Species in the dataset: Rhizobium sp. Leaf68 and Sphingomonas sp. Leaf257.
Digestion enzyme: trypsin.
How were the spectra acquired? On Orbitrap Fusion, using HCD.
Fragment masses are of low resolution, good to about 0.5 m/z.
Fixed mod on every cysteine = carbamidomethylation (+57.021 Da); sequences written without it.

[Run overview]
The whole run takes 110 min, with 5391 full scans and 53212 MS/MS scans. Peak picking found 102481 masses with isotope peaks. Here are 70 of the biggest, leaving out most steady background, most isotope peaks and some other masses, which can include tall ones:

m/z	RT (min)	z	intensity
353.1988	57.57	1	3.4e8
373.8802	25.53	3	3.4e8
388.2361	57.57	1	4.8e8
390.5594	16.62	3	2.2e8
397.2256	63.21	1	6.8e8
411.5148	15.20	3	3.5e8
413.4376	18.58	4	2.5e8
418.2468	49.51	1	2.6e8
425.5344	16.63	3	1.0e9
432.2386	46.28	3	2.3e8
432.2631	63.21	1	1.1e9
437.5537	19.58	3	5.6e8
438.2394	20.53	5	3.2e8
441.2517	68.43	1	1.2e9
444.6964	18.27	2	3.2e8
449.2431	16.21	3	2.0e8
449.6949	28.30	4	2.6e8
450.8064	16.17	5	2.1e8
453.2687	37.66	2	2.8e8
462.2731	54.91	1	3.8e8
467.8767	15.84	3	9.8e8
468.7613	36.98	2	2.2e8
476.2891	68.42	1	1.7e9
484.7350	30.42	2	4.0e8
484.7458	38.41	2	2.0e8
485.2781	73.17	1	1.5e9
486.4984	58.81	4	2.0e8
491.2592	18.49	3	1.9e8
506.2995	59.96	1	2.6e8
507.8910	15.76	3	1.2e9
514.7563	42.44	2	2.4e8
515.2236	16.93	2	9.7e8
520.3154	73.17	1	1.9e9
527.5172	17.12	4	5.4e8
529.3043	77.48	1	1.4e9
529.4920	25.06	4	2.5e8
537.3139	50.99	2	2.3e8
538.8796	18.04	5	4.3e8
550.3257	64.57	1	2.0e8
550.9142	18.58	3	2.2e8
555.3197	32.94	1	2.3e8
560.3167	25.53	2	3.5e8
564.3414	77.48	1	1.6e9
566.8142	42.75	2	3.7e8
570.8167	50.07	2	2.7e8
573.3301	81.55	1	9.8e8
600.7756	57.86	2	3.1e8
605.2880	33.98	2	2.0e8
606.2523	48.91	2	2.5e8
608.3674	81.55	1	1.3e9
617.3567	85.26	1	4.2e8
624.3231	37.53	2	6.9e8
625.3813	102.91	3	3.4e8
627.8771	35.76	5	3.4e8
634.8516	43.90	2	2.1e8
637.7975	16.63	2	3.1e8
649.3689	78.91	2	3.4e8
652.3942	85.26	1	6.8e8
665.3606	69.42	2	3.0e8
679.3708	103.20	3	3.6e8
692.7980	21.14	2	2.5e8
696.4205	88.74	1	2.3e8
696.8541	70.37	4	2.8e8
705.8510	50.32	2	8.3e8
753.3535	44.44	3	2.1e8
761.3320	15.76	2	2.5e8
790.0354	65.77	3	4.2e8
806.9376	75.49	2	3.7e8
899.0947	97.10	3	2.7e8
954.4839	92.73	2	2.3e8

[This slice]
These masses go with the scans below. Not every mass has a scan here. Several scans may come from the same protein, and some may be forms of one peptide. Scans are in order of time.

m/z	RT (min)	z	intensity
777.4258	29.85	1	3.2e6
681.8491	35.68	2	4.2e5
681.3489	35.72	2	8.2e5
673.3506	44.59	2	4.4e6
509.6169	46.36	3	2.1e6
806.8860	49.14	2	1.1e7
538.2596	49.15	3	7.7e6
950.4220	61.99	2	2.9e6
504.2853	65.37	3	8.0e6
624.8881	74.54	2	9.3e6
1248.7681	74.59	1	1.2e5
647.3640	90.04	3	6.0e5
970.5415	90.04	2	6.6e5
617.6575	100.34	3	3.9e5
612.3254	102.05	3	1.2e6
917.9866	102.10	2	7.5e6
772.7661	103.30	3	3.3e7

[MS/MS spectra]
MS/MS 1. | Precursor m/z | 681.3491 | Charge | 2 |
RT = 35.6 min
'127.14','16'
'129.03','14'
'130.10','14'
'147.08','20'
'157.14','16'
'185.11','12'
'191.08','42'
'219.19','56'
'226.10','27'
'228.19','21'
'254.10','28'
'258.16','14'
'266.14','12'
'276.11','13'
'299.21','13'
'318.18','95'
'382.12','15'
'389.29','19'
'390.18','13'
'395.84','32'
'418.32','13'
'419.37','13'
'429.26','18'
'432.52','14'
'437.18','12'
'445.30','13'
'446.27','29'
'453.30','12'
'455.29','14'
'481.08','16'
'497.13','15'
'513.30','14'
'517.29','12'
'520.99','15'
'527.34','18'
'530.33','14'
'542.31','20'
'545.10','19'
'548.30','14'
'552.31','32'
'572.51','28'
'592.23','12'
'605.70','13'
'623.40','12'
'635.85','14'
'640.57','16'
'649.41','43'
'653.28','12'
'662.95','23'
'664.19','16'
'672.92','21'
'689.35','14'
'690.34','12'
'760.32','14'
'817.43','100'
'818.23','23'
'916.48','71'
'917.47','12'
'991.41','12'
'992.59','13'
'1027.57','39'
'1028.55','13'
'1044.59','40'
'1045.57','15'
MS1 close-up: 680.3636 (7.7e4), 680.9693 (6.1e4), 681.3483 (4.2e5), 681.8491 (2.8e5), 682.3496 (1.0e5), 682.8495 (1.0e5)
Peak annotations: y(1)-17 (130.10) | y(1) (147.08) | a(2) (191.08) | b(2) (219.19) | y(2)-18 (258.16) | y(2) (276.11) | b(3) (318.18) | y(3) (389.29) | a(4) (418.32) | b(4)-17 (429.26) | b(4) (446.27) | a(5) (517.29) | b(5)-18 (527.34) | y(4) (552.31) | y(10)^2+ (572.51) | y(5) (689.35) | y(6) (760.32) | y(7) (817.43) | y(7) iso1 (818.23) | y(8) (916.48) | y(8) iso1 (917.47) | y(9)-17 (1027.57) | y(9)-17 iso1 (1028.55) | y(9) (1044.59) | y(9) iso1 (1045.57)
Ranked matches:
- M(ox)AVQVGAHYLEK, probability 0.99

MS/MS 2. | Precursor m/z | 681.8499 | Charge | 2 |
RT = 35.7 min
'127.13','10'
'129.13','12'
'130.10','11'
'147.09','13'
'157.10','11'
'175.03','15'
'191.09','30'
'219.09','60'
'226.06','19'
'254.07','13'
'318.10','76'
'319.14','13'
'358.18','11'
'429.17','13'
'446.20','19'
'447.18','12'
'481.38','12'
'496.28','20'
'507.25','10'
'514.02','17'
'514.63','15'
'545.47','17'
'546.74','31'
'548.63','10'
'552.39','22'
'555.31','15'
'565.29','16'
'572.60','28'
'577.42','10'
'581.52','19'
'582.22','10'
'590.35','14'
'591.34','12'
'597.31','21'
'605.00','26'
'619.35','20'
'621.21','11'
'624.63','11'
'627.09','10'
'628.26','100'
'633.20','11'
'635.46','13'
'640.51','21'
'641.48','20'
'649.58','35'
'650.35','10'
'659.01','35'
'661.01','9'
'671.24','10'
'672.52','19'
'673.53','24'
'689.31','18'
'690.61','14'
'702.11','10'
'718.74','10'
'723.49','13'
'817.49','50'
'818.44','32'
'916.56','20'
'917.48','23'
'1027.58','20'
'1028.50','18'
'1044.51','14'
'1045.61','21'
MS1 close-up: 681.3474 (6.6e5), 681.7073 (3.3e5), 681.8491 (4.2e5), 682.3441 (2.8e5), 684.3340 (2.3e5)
Peak annotations: y(1)-18 (129.13) | y(1) (147.09) | a(2) (191.09) | b(2) (219.09) | b(3) (318.10) | b(4)-17 (429.17) | b(4) (446.20) | b(5) (545.47) | y(4) (552.39) | y(10)^2+ (572.60) | precursor-18^2+ (672.52) | y(5) (689.31) | y(7) (817.49) | y(7) iso1 (818.44) | y(8) (916.56) | y(9)-17 (1027.58) | y(9) (1044.51)
Ranked matches:
- M(ox)AVQVGAHYLEK selected as M+1, probability 0.99

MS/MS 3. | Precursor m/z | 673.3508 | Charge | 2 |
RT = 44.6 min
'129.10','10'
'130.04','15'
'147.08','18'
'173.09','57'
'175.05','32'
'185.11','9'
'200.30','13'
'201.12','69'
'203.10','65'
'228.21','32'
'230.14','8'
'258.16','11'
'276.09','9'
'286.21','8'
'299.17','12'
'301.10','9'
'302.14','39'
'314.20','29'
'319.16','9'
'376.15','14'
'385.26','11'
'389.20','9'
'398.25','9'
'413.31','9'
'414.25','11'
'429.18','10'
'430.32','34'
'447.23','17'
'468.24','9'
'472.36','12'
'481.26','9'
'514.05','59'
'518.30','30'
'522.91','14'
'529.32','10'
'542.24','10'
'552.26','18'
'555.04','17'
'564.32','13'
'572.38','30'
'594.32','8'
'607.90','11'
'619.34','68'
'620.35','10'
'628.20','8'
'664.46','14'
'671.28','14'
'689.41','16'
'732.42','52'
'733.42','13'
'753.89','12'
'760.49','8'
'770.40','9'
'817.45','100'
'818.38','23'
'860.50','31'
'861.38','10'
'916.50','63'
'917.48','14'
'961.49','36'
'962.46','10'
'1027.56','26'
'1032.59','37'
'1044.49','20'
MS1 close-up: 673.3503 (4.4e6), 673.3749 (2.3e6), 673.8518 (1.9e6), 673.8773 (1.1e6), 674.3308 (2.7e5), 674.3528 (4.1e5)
Compared with scan 1, the neutral mass is about 16.00 Da lighter. Recurring here: that scan's y(3), y(4), y(5), y(6), y(7), y(8), y(9) and y(10)^2+. Moved by the same mass: scan 1's b(2) to 203.10, b(3) to 302.14, b(4) to 430.32.
Peak annotations: y(1)-18 (129.10) | y(1)-17 (130.04) | y(1) (147.08) | a(2) (175.05) | b(2)-18 (185.11) | b(2) (203.10) | y(2)-18 (258.16) | y(2) (276.09) | b(3) (302.14) | y(3) (389.20) | b(4) (430.32) | y(9)^2+ (522.91) | b(5) (529.32) | y(4) (552.26) | y(10)^2+ (572.38) | y(11)^2+ (607.90) | precursor-18^2+ (664.46) | y(5) (689.41) | y(6) (760.49) | y(7) (817.45) | y(7) iso1 (818.38) | y(8) (916.50) | y(8) iso1 (917.48) | y(9)-17 (1027.56) | y(9) (1044.49)
Ranked matches:
- MAVQVGAHYLEK, probability 0.99

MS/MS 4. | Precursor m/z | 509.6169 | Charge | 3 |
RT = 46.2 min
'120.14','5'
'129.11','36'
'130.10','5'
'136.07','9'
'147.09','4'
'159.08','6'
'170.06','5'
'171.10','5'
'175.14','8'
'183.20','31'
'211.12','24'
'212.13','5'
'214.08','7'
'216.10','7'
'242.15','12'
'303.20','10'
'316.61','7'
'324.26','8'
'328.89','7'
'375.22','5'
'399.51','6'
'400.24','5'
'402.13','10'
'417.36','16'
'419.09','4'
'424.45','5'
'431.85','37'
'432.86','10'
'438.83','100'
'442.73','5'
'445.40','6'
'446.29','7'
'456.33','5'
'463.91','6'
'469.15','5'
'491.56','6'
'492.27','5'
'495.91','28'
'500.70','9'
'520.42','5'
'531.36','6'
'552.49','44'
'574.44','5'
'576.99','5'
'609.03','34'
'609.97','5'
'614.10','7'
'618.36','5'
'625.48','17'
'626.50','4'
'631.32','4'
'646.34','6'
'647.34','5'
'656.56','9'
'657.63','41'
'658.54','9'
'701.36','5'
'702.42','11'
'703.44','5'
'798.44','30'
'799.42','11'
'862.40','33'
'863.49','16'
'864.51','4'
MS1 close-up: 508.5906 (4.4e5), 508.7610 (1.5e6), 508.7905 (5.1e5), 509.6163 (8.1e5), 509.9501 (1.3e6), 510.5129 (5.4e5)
Peak annotations: y(1) (175.14) | y(3) (303.20) | b(7)-18^2+ (324.26) | y(4) (402.13) | y(8)^2+ (431.85) | y(12)^3+ (438.83) | y(9)^2+ (495.91) | y(5) (531.36) | y(10)^2+ (552.49) | y(11)^2+ (609.03) | y(6) (618.36) | y(12)^2+ (657.63) | y(8) (862.40) | y(8) iso1 (863.49)
Ranked matches:
- GGVPLLKPM(ox)SEVAGR, probability 0.99

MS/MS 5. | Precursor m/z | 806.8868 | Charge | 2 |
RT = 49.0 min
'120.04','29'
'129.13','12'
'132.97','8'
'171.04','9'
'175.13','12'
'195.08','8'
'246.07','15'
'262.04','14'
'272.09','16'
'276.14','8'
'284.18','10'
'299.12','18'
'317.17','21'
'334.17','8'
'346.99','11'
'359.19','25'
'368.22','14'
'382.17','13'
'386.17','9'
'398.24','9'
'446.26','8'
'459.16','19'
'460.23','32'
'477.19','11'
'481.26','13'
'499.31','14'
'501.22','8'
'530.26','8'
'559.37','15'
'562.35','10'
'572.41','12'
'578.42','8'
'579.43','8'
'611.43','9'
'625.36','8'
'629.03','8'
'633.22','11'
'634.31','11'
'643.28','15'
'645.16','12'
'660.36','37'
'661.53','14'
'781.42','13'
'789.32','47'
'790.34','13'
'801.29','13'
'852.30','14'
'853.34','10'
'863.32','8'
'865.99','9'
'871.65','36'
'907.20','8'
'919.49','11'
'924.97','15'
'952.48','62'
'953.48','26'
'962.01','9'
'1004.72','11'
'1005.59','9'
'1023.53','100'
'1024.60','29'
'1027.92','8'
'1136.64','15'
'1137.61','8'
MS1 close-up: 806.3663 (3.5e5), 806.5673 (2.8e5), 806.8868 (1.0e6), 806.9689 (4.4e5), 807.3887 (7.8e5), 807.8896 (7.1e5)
Peak annotations: y(1) (175.13) | y(2) (272.09) | b(4)-18 (299.12) | b(4) (317.17) | y(3) (359.19) | b(5)-18 (459.16) | y(4) (460.23) | b(5) (477.19) | y(5) (559.37) | a(6) (562.35) | b(7)-18 (643.28) | y(6) (660.36) | y(6) iso1 (661.53) | y(7) (789.32) | y(7) iso1 (790.34) | y(8) (952.48) | y(9) (1023.53) | y(9) iso1 (1024.60) | y(10) (1136.64) | y(10) iso1 (1137.61)
Ranked matches:
- SGATCIAYETVTSPR, probability 0.99

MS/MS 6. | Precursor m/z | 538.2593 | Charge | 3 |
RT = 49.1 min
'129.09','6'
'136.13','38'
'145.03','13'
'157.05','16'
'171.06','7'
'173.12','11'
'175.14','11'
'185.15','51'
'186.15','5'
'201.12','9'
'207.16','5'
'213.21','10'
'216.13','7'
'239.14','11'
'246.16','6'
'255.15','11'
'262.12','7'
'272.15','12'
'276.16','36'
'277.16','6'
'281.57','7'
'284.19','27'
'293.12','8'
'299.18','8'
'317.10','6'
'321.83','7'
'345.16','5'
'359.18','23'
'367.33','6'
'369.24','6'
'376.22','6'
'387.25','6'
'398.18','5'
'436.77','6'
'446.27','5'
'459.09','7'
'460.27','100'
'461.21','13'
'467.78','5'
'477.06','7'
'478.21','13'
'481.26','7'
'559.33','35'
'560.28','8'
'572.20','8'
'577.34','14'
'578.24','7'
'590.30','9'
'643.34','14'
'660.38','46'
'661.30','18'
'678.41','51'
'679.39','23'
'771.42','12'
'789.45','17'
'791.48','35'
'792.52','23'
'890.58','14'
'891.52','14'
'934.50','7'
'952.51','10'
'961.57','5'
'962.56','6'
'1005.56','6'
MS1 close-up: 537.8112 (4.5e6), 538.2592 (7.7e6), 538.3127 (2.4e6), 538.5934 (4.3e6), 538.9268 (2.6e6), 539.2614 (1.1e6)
Same neutral mass as scan 5, in a different charge state and at about the same time. The peaks in common include scan 5's y(1), y(2), y(3), y(4), y(5), y(6), y(7) and y(8).
Peak annotations: Y immonium (136.13) | b(2) (145.03) | y(1)-18 (157.05) | y(1) (175.14) | b(3) (216.13) | b(5)^2+ (239.14) | y(2)-17 (255.15) | y(2) (272.15) | b(4)-18 (299.18) | b(4) (317.10) | y(3) (359.18) | b(5)-18 (459.09) | y(4) (460.27) | y(4) iso1 (461.21) | y(8)-18^2+ (467.78) | y(5) (559.33) | y(5) iso1 (560.28) | b(6)-18 (572.20) | b(11)^2+ (577.34) | b(6) (590.30) | y(6)-17 or b(7)-18 (643.34) | y(6) (660.38) | y(7)-18 (771.42) | y(7) (789.45) | y(8)-18 (934.50) | y(8) (952.51)
Ranked matches:
- SGATCIAYETVTSPR, probability 0.99

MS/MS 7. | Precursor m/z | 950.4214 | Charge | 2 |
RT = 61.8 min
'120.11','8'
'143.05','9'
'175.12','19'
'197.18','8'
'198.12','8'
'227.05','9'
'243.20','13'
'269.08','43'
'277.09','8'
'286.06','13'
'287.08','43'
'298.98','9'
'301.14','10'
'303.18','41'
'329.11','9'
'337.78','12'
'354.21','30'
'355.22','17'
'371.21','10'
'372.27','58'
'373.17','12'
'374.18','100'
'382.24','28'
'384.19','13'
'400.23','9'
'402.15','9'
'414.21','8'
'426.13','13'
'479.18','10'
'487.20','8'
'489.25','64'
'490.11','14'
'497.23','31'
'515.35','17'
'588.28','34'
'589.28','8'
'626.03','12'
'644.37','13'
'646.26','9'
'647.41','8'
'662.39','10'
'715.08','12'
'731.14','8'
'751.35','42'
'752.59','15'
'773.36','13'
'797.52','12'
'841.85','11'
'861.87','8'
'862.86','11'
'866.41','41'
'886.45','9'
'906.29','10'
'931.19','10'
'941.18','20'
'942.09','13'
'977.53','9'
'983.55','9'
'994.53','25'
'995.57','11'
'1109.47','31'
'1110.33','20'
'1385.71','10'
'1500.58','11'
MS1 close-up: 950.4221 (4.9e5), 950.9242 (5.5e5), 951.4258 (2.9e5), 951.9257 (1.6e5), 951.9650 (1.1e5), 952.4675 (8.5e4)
Peak annotations: F immonium (120.11) | y(1) (175.12) | b(4)-18 (269.08) | b(4) (287.08) | a(5) (372.27) | b(5)-18 (382.24) | b(5) (400.23) | a(6) (487.20) | b(6)-18 (497.23) | b(6) (515.35) | y(6) (588.28) | y(6) iso1 (589.28) | b(7)-18 (644.37) | b(7) (662.39) | y(7) (751.35) | b(8)-18 (773.36) | y(8) (866.41) | y(16)^2+ (886.45) | b(9) (906.29) | y(9) (994.53) | y(9) iso1 (995.57) | y(10) (1109.47) | y(10) iso1 (1110.33) | y(12) (1385.71) | y(13) (1500.58)
Ranked matches:
- AGTGIDFEDQDYIDAGGR, probability 0.99

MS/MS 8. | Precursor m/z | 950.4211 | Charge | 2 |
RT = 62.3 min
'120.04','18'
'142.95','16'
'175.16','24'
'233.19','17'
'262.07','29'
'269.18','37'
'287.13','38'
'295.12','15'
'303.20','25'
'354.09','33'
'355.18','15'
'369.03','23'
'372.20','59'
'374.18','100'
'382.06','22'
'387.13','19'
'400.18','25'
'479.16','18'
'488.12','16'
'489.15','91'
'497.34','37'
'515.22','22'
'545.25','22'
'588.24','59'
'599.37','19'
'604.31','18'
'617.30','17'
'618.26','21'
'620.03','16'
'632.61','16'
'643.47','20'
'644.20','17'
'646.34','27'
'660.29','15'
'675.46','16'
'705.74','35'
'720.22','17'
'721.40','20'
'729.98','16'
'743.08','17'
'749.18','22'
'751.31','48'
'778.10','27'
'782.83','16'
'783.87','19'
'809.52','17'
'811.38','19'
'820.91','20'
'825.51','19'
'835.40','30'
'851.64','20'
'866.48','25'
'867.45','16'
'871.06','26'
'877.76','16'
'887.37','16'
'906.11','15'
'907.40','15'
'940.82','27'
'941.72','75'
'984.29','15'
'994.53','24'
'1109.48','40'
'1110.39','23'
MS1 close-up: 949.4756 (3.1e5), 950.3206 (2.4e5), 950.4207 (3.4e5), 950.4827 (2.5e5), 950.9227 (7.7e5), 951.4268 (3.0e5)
The same precursor as scan 7 and at about the same time. Recurring here: that scan's b(5), b(6), y(1), y(6), y(7), y(8), y(9) and y(10).
Peak annotations: F immonium (120.04) | y(1) (175.16) | b(4)-18 (269.18) | b(4) (287.13) | a(5) (372.20) | b(5)-18 (382.06) | b(5) (400.18) | b(6)-18 (497.34) | b(6) (515.22) | y(6) (588.24) | y(11)^2+ (620.03) | b(7)-18 (644.20) | y(7) (751.31) | y(8) (866.48) | y(8) iso1 (867.45) | precursor-18^2+ (941.72) | y(9) (994.53) | y(10) (1109.48) | y(10) iso1 (1110.39)
Ranked matches:
- AGTGIDFEDQDYIDAGGR, probability 0.99

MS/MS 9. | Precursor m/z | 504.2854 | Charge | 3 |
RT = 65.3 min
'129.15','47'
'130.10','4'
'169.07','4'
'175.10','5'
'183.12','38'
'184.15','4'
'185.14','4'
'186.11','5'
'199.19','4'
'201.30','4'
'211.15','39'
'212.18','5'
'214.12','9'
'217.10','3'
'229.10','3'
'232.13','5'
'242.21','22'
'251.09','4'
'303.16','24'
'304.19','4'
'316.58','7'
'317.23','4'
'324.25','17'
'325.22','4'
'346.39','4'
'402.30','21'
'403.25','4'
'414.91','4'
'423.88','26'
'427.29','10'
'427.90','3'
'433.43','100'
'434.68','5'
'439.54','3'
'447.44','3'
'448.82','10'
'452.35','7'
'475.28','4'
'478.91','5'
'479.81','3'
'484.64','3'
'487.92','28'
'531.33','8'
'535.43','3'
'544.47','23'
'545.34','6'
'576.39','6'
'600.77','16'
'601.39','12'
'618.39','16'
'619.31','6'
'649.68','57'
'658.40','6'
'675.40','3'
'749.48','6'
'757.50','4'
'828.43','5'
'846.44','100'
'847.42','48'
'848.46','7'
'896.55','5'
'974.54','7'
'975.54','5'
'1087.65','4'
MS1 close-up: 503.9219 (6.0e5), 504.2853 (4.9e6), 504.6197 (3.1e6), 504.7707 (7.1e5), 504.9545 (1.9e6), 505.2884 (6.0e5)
Against scan 4, this peptide measures about 15.99 Da lighter. The peaks in common include scan 4's y(1), y(3), y(4), y(5) and y(6). Moved by the same mass, divided by the ion's charge: scan 4's y(8) to 846.44, y(8)^2+ to 423.88, y(9)^2+ to 487.92, y(10)^2+ to 544.47, y(11)^2+ to 600.77.
Peak annotations: y(1) (175.10) | a(3) (186.11) | b(3) (214.12) | y(2) (232.13) | y(3) (303.16) | b(7)-18^2+ (324.25) | y(4) (402.30) | y(4) iso1 (403.25) | y(8)^2+ (423.88) | y(12)^3+ (433.43) | b(9)^2+ (447.44) | y(9)^2+ (487.92) | y(5) (531.33) | y(10)^2+ (544.47) | y(11)^2+ (600.77) | y(6) (618.39) | y(6) iso1 (619.31) | y(12)^2+ (649.68) | y(7) (749.48) | y(8)-18 (828.43) | y(8) (846.44) | y(8) iso1 (847.42) | y(9) (974.54) | y(9) iso1 (975.54) | y(10) (1087.65)
Ranked matches:
- GGVPLLKPMSEVAGR, probability 0.99

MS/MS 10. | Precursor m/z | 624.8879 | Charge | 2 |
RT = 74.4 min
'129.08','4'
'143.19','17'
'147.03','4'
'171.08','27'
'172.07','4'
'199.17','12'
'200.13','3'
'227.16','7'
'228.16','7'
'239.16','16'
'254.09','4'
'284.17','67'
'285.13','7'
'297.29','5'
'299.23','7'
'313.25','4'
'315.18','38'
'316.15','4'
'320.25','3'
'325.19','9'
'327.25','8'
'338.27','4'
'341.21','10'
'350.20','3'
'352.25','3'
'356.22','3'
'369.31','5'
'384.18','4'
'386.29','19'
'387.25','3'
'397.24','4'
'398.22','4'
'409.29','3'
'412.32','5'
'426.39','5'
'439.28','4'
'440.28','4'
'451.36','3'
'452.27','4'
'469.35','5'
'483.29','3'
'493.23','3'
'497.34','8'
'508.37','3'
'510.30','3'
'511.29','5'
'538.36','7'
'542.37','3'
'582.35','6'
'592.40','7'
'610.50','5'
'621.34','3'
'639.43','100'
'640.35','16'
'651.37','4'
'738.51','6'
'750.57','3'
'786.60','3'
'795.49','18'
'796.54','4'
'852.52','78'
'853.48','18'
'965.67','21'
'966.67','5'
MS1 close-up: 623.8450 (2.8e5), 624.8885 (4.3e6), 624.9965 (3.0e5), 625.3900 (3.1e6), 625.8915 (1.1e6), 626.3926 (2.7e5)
Peak annotations: a(2) (143.19) | b(2) (171.08) | b(3) (284.17) | y(3)-18 (297.29) | y(3) (315.18) | y(7)^2+ (320.25) | y(4) (386.29) | y(4) iso1 (387.25) | b(4) (397.24) | a(5) (426.39) | b(6) (511.29) | y(6) (542.37) | b(7)-18 (592.40) | b(7) (610.50) | y(7) (639.43) | y(7) iso1 (640.35) | y(8) (738.51) | y(9) (795.49) | y(9) iso1 (796.54) | y(10) (852.52) | y(10) iso1 (853.48) | y(11) (965.67) | y(11) iso1 (966.67)
Ranked matches:
- GILLGGVPGVAPAK, probability 0.99

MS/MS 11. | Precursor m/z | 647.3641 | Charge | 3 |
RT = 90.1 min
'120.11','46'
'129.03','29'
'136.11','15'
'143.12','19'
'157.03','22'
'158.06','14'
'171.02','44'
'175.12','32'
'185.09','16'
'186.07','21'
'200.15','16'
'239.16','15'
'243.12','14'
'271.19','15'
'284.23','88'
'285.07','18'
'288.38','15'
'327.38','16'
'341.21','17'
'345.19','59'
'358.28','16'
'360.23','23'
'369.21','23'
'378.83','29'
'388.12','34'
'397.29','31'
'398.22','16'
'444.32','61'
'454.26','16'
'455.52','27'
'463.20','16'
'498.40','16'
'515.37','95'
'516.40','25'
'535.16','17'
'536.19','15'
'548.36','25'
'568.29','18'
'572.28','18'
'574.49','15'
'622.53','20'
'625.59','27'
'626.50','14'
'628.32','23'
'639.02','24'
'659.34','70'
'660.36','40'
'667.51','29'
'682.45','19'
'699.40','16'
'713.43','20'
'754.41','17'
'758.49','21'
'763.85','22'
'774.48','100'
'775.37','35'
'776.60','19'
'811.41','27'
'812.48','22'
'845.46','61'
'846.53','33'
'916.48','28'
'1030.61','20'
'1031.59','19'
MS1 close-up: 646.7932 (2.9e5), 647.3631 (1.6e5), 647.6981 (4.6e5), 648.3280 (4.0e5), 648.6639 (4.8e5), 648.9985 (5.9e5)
Peak annotations: a(2) (143.12) | b(2) (171.02) | y(1) (175.12) | y(2)-17 (271.19) | b(3) (284.23) | y(3) (345.19) | b(4) (397.29) | y(4) (444.32) | b(5) (454.26) | y(5) (515.37) | y(5) iso1 (516.40) | b(13)^2+ (548.36) | b(7) (568.29) | y(6)-18 or y(13)-18^2+ (628.32) | b(15)-18^2+ (639.02) | b(8) (667.51) | b(16)^2+ (713.43) | b(9) (754.41) | y(7) (774.48) | y(7) iso1 (775.37) | b(10) (811.41) | y(8) (845.46) | y(8) iso1 (846.53) | y(9) (916.48) | y(10) (1030.61)
Ranked matches:
- VAILGGGVSGVNAAQMAVGLR, probability 0.99

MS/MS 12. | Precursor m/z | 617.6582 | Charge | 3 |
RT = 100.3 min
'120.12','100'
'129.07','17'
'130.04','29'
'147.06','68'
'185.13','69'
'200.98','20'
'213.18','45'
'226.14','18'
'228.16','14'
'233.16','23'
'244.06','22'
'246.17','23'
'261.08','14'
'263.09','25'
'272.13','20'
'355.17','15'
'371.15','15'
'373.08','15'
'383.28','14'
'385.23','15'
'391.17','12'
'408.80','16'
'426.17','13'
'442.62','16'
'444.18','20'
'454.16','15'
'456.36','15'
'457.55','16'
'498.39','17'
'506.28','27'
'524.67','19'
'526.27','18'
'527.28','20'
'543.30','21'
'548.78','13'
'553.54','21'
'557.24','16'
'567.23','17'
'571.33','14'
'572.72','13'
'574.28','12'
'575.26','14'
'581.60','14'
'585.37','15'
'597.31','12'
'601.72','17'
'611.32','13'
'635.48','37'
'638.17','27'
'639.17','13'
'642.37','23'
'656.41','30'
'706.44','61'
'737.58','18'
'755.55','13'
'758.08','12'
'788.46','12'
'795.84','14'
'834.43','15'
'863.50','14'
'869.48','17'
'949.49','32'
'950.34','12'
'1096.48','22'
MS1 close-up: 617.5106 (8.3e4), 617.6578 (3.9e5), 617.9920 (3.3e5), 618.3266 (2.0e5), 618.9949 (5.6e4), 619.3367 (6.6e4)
Peak annotations: F immonium (120.12) | y(1)-18 (129.07) | y(1) (147.06) | a(2) (185.13) | b(2) (213.18) | y(2)-18 (228.16) | y(2) (246.17) | b(4) (385.23) | b(5) (456.36) | y(4) (506.28) | b(6) (527.28) | y(9)^2+ (548.78) | y(5) (635.48) | b(7) (656.41) | y(6) (706.44) | b(8) (755.55) | y(7) (834.43) | y(16)^2+ (869.48) | y(8) (949.49) | y(8) iso1 (950.34) | y(9) (1096.48)
Ranked matches:
- IVATAAEVFDQAEM(ox)IVK, probability 0.99

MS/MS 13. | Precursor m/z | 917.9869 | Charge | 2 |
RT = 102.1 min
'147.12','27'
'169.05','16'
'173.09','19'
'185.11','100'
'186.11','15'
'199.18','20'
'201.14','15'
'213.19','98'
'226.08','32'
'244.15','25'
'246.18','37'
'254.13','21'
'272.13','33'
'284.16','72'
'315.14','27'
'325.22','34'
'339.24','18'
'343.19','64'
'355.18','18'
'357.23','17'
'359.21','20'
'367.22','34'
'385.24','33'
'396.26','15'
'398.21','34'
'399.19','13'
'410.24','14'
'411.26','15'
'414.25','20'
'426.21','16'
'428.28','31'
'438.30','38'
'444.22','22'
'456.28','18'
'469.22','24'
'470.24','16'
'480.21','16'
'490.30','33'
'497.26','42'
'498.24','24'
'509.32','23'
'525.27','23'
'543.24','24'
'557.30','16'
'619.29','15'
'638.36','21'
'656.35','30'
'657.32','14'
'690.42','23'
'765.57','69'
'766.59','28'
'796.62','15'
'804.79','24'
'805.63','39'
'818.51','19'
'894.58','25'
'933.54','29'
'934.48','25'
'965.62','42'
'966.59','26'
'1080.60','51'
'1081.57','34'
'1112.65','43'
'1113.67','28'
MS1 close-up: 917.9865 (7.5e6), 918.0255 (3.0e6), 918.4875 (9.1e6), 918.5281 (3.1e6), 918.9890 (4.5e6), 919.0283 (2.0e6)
Compared with scan 12, this peptide measures about 15.99 Da lighter. The peaks in common include scan 12's b(2), b(4), b(5), b(7), y(1) and y(2). Shifted by that mass: that scan's y(4) to 490.30, y(5) to 619.29, y(6) to 690.42, y(7) to 818.51, y(8) to 933.54.
Peak annotations: y(1) (147.12) | a(2) (185.11) | b(2) (213.19) | y(2) (246.18) | b(3) (284.16) | a(4) (357.23) | y(3) (359.21) | b(4)-18 (367.22) | b(4) (385.24) | a(5) (428.28) | b(5)-18 (438.30) | b(5) (456.28) | y(4) (490.30) | b(6)-18 (509.32) | y(5) (619.29) | b(7)-18 (638.36) | b(7) (656.35) | b(7) iso1 (657.32) | y(6) (690.42) | y(7) (818.51) | y(8) (933.54) | y(9) (1080.60) | y(9) iso1 (1081.57)
Ranked matches:
- IVATAAEVFDQAEMIVK, probability 0.99

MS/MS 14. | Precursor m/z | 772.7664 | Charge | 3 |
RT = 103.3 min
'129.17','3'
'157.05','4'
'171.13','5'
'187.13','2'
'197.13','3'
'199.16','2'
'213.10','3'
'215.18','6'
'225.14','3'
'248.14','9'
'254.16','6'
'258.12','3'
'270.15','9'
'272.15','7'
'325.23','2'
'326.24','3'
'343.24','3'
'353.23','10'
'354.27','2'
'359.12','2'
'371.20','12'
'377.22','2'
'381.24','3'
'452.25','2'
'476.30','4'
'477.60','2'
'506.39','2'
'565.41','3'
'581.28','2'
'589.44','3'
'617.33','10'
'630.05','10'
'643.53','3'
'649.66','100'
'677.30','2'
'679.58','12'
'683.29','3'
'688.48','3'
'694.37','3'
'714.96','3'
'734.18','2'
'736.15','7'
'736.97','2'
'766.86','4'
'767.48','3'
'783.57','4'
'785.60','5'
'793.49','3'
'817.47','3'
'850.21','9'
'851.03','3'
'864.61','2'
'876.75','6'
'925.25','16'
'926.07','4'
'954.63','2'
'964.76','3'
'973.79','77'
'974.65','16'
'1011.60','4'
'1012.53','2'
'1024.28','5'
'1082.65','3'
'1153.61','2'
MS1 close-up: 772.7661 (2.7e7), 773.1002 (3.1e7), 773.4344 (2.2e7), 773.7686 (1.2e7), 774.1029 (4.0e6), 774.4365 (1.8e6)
Peak annotations: b(2) (157.05) | y(2) (248.14) | b(3) (270.15) | a(4) (343.24) | b(4)-18 (353.23) | b(4)-18 iso1 (354.27) | y(3)-18 (359.12) | b(4) (371.20) | y(3) (377.22) | y(4) (476.30) | b(6) (565.41) | y(5) (589.44) | y(18)^3+ (617.33) | y(19)^3+ (649.66) | y(6) (688.48) | y(15)^2+ (783.57) | y(7) (817.47) | b(18)^2+ (864.61) | y(18)^2+ (925.25) | y(8) (954.63) | y(19)^2+ (973.79) | y(9) (1011.60) | y(9) iso1 (1012.53) | y(20)^2+ (1024.28) | y(10) (1082.65) | y(11) (1153.61)
Ranked matches:
- VGLTPPSVAELVAAGHEVIVETK, probability 0.99

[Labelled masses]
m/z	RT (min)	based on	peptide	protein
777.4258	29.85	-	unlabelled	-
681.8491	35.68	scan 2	M(ox)AVQVGAHYLEK selected as M+1	Alanine dehydrogenase (A0A147IRW6)
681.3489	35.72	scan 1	M(ox)AVQVGAHYLEK	Alanine dehydrogenase (A0A147IRW6)
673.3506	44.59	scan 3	MAVQVGAHYLEK	Alanine dehydrogenase (A0A147IRW6)
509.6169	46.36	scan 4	GGVPLLKPM(ox)SEVAGR	Alanine dehydrogenase (A0A147IRW6)
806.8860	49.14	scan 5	SGATCIAYETVTSPR	Alanine dehydrogenase (A0A147IRW6)
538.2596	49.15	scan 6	SGATCIAYETVTSPR	Alanine dehydrogenase (A0A147IRW6)
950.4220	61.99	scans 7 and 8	AGTGIDFEDQDYIDAGGR	Alanine dehydrogenase (A0A147IRW6)
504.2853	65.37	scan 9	GGVPLLKPMSEVAGR	Alanine dehydrogenase (A0A147IRW6)
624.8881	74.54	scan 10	GILLGGVPGVAPAK	Alanine dehydrogenase (A0A147IRW6)
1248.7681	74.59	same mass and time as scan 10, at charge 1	GILLGGVPGVAPAK	Alanine dehydrogenase (A0A147IRW6)
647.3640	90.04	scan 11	VAILGGGVSGVNAAQMAVGLR	Alanine dehydrogenase (A0A147IRW6)
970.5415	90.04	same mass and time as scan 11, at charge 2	VAILGGGVSGVNAAQMAVGLR	Alanine dehydrogenase (A0A147IRW6)
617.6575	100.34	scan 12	IVATAAEVFDQAEM(ox)IVK	Alanine dehydrogenase (A0A147IRW6)
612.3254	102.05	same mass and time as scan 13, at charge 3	IVATAAEVFDQAEMIVK	Alanine dehydrogenase (A0A147IRW6)
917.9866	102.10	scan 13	IVATAAEVFDQAEMIVK	Alanine dehydrogenase (A0A147IRW6)
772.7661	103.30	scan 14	VGLTPPSVAELVAAGHEVIVETK	Alanine dehydrogenase (A0A147IRW6)

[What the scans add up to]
- Scans 1, 2, 3, 4, 5, 6, 7, 8, 9, 10, 11, 12, 13 and 14: 8 peptides of Alanine dehydrogenase (SB4_12110, A0A147IRW6, Sphingomonas sanguinis). These scans cover residues 16-73, 110-151 and 157-191 of its 368 residues.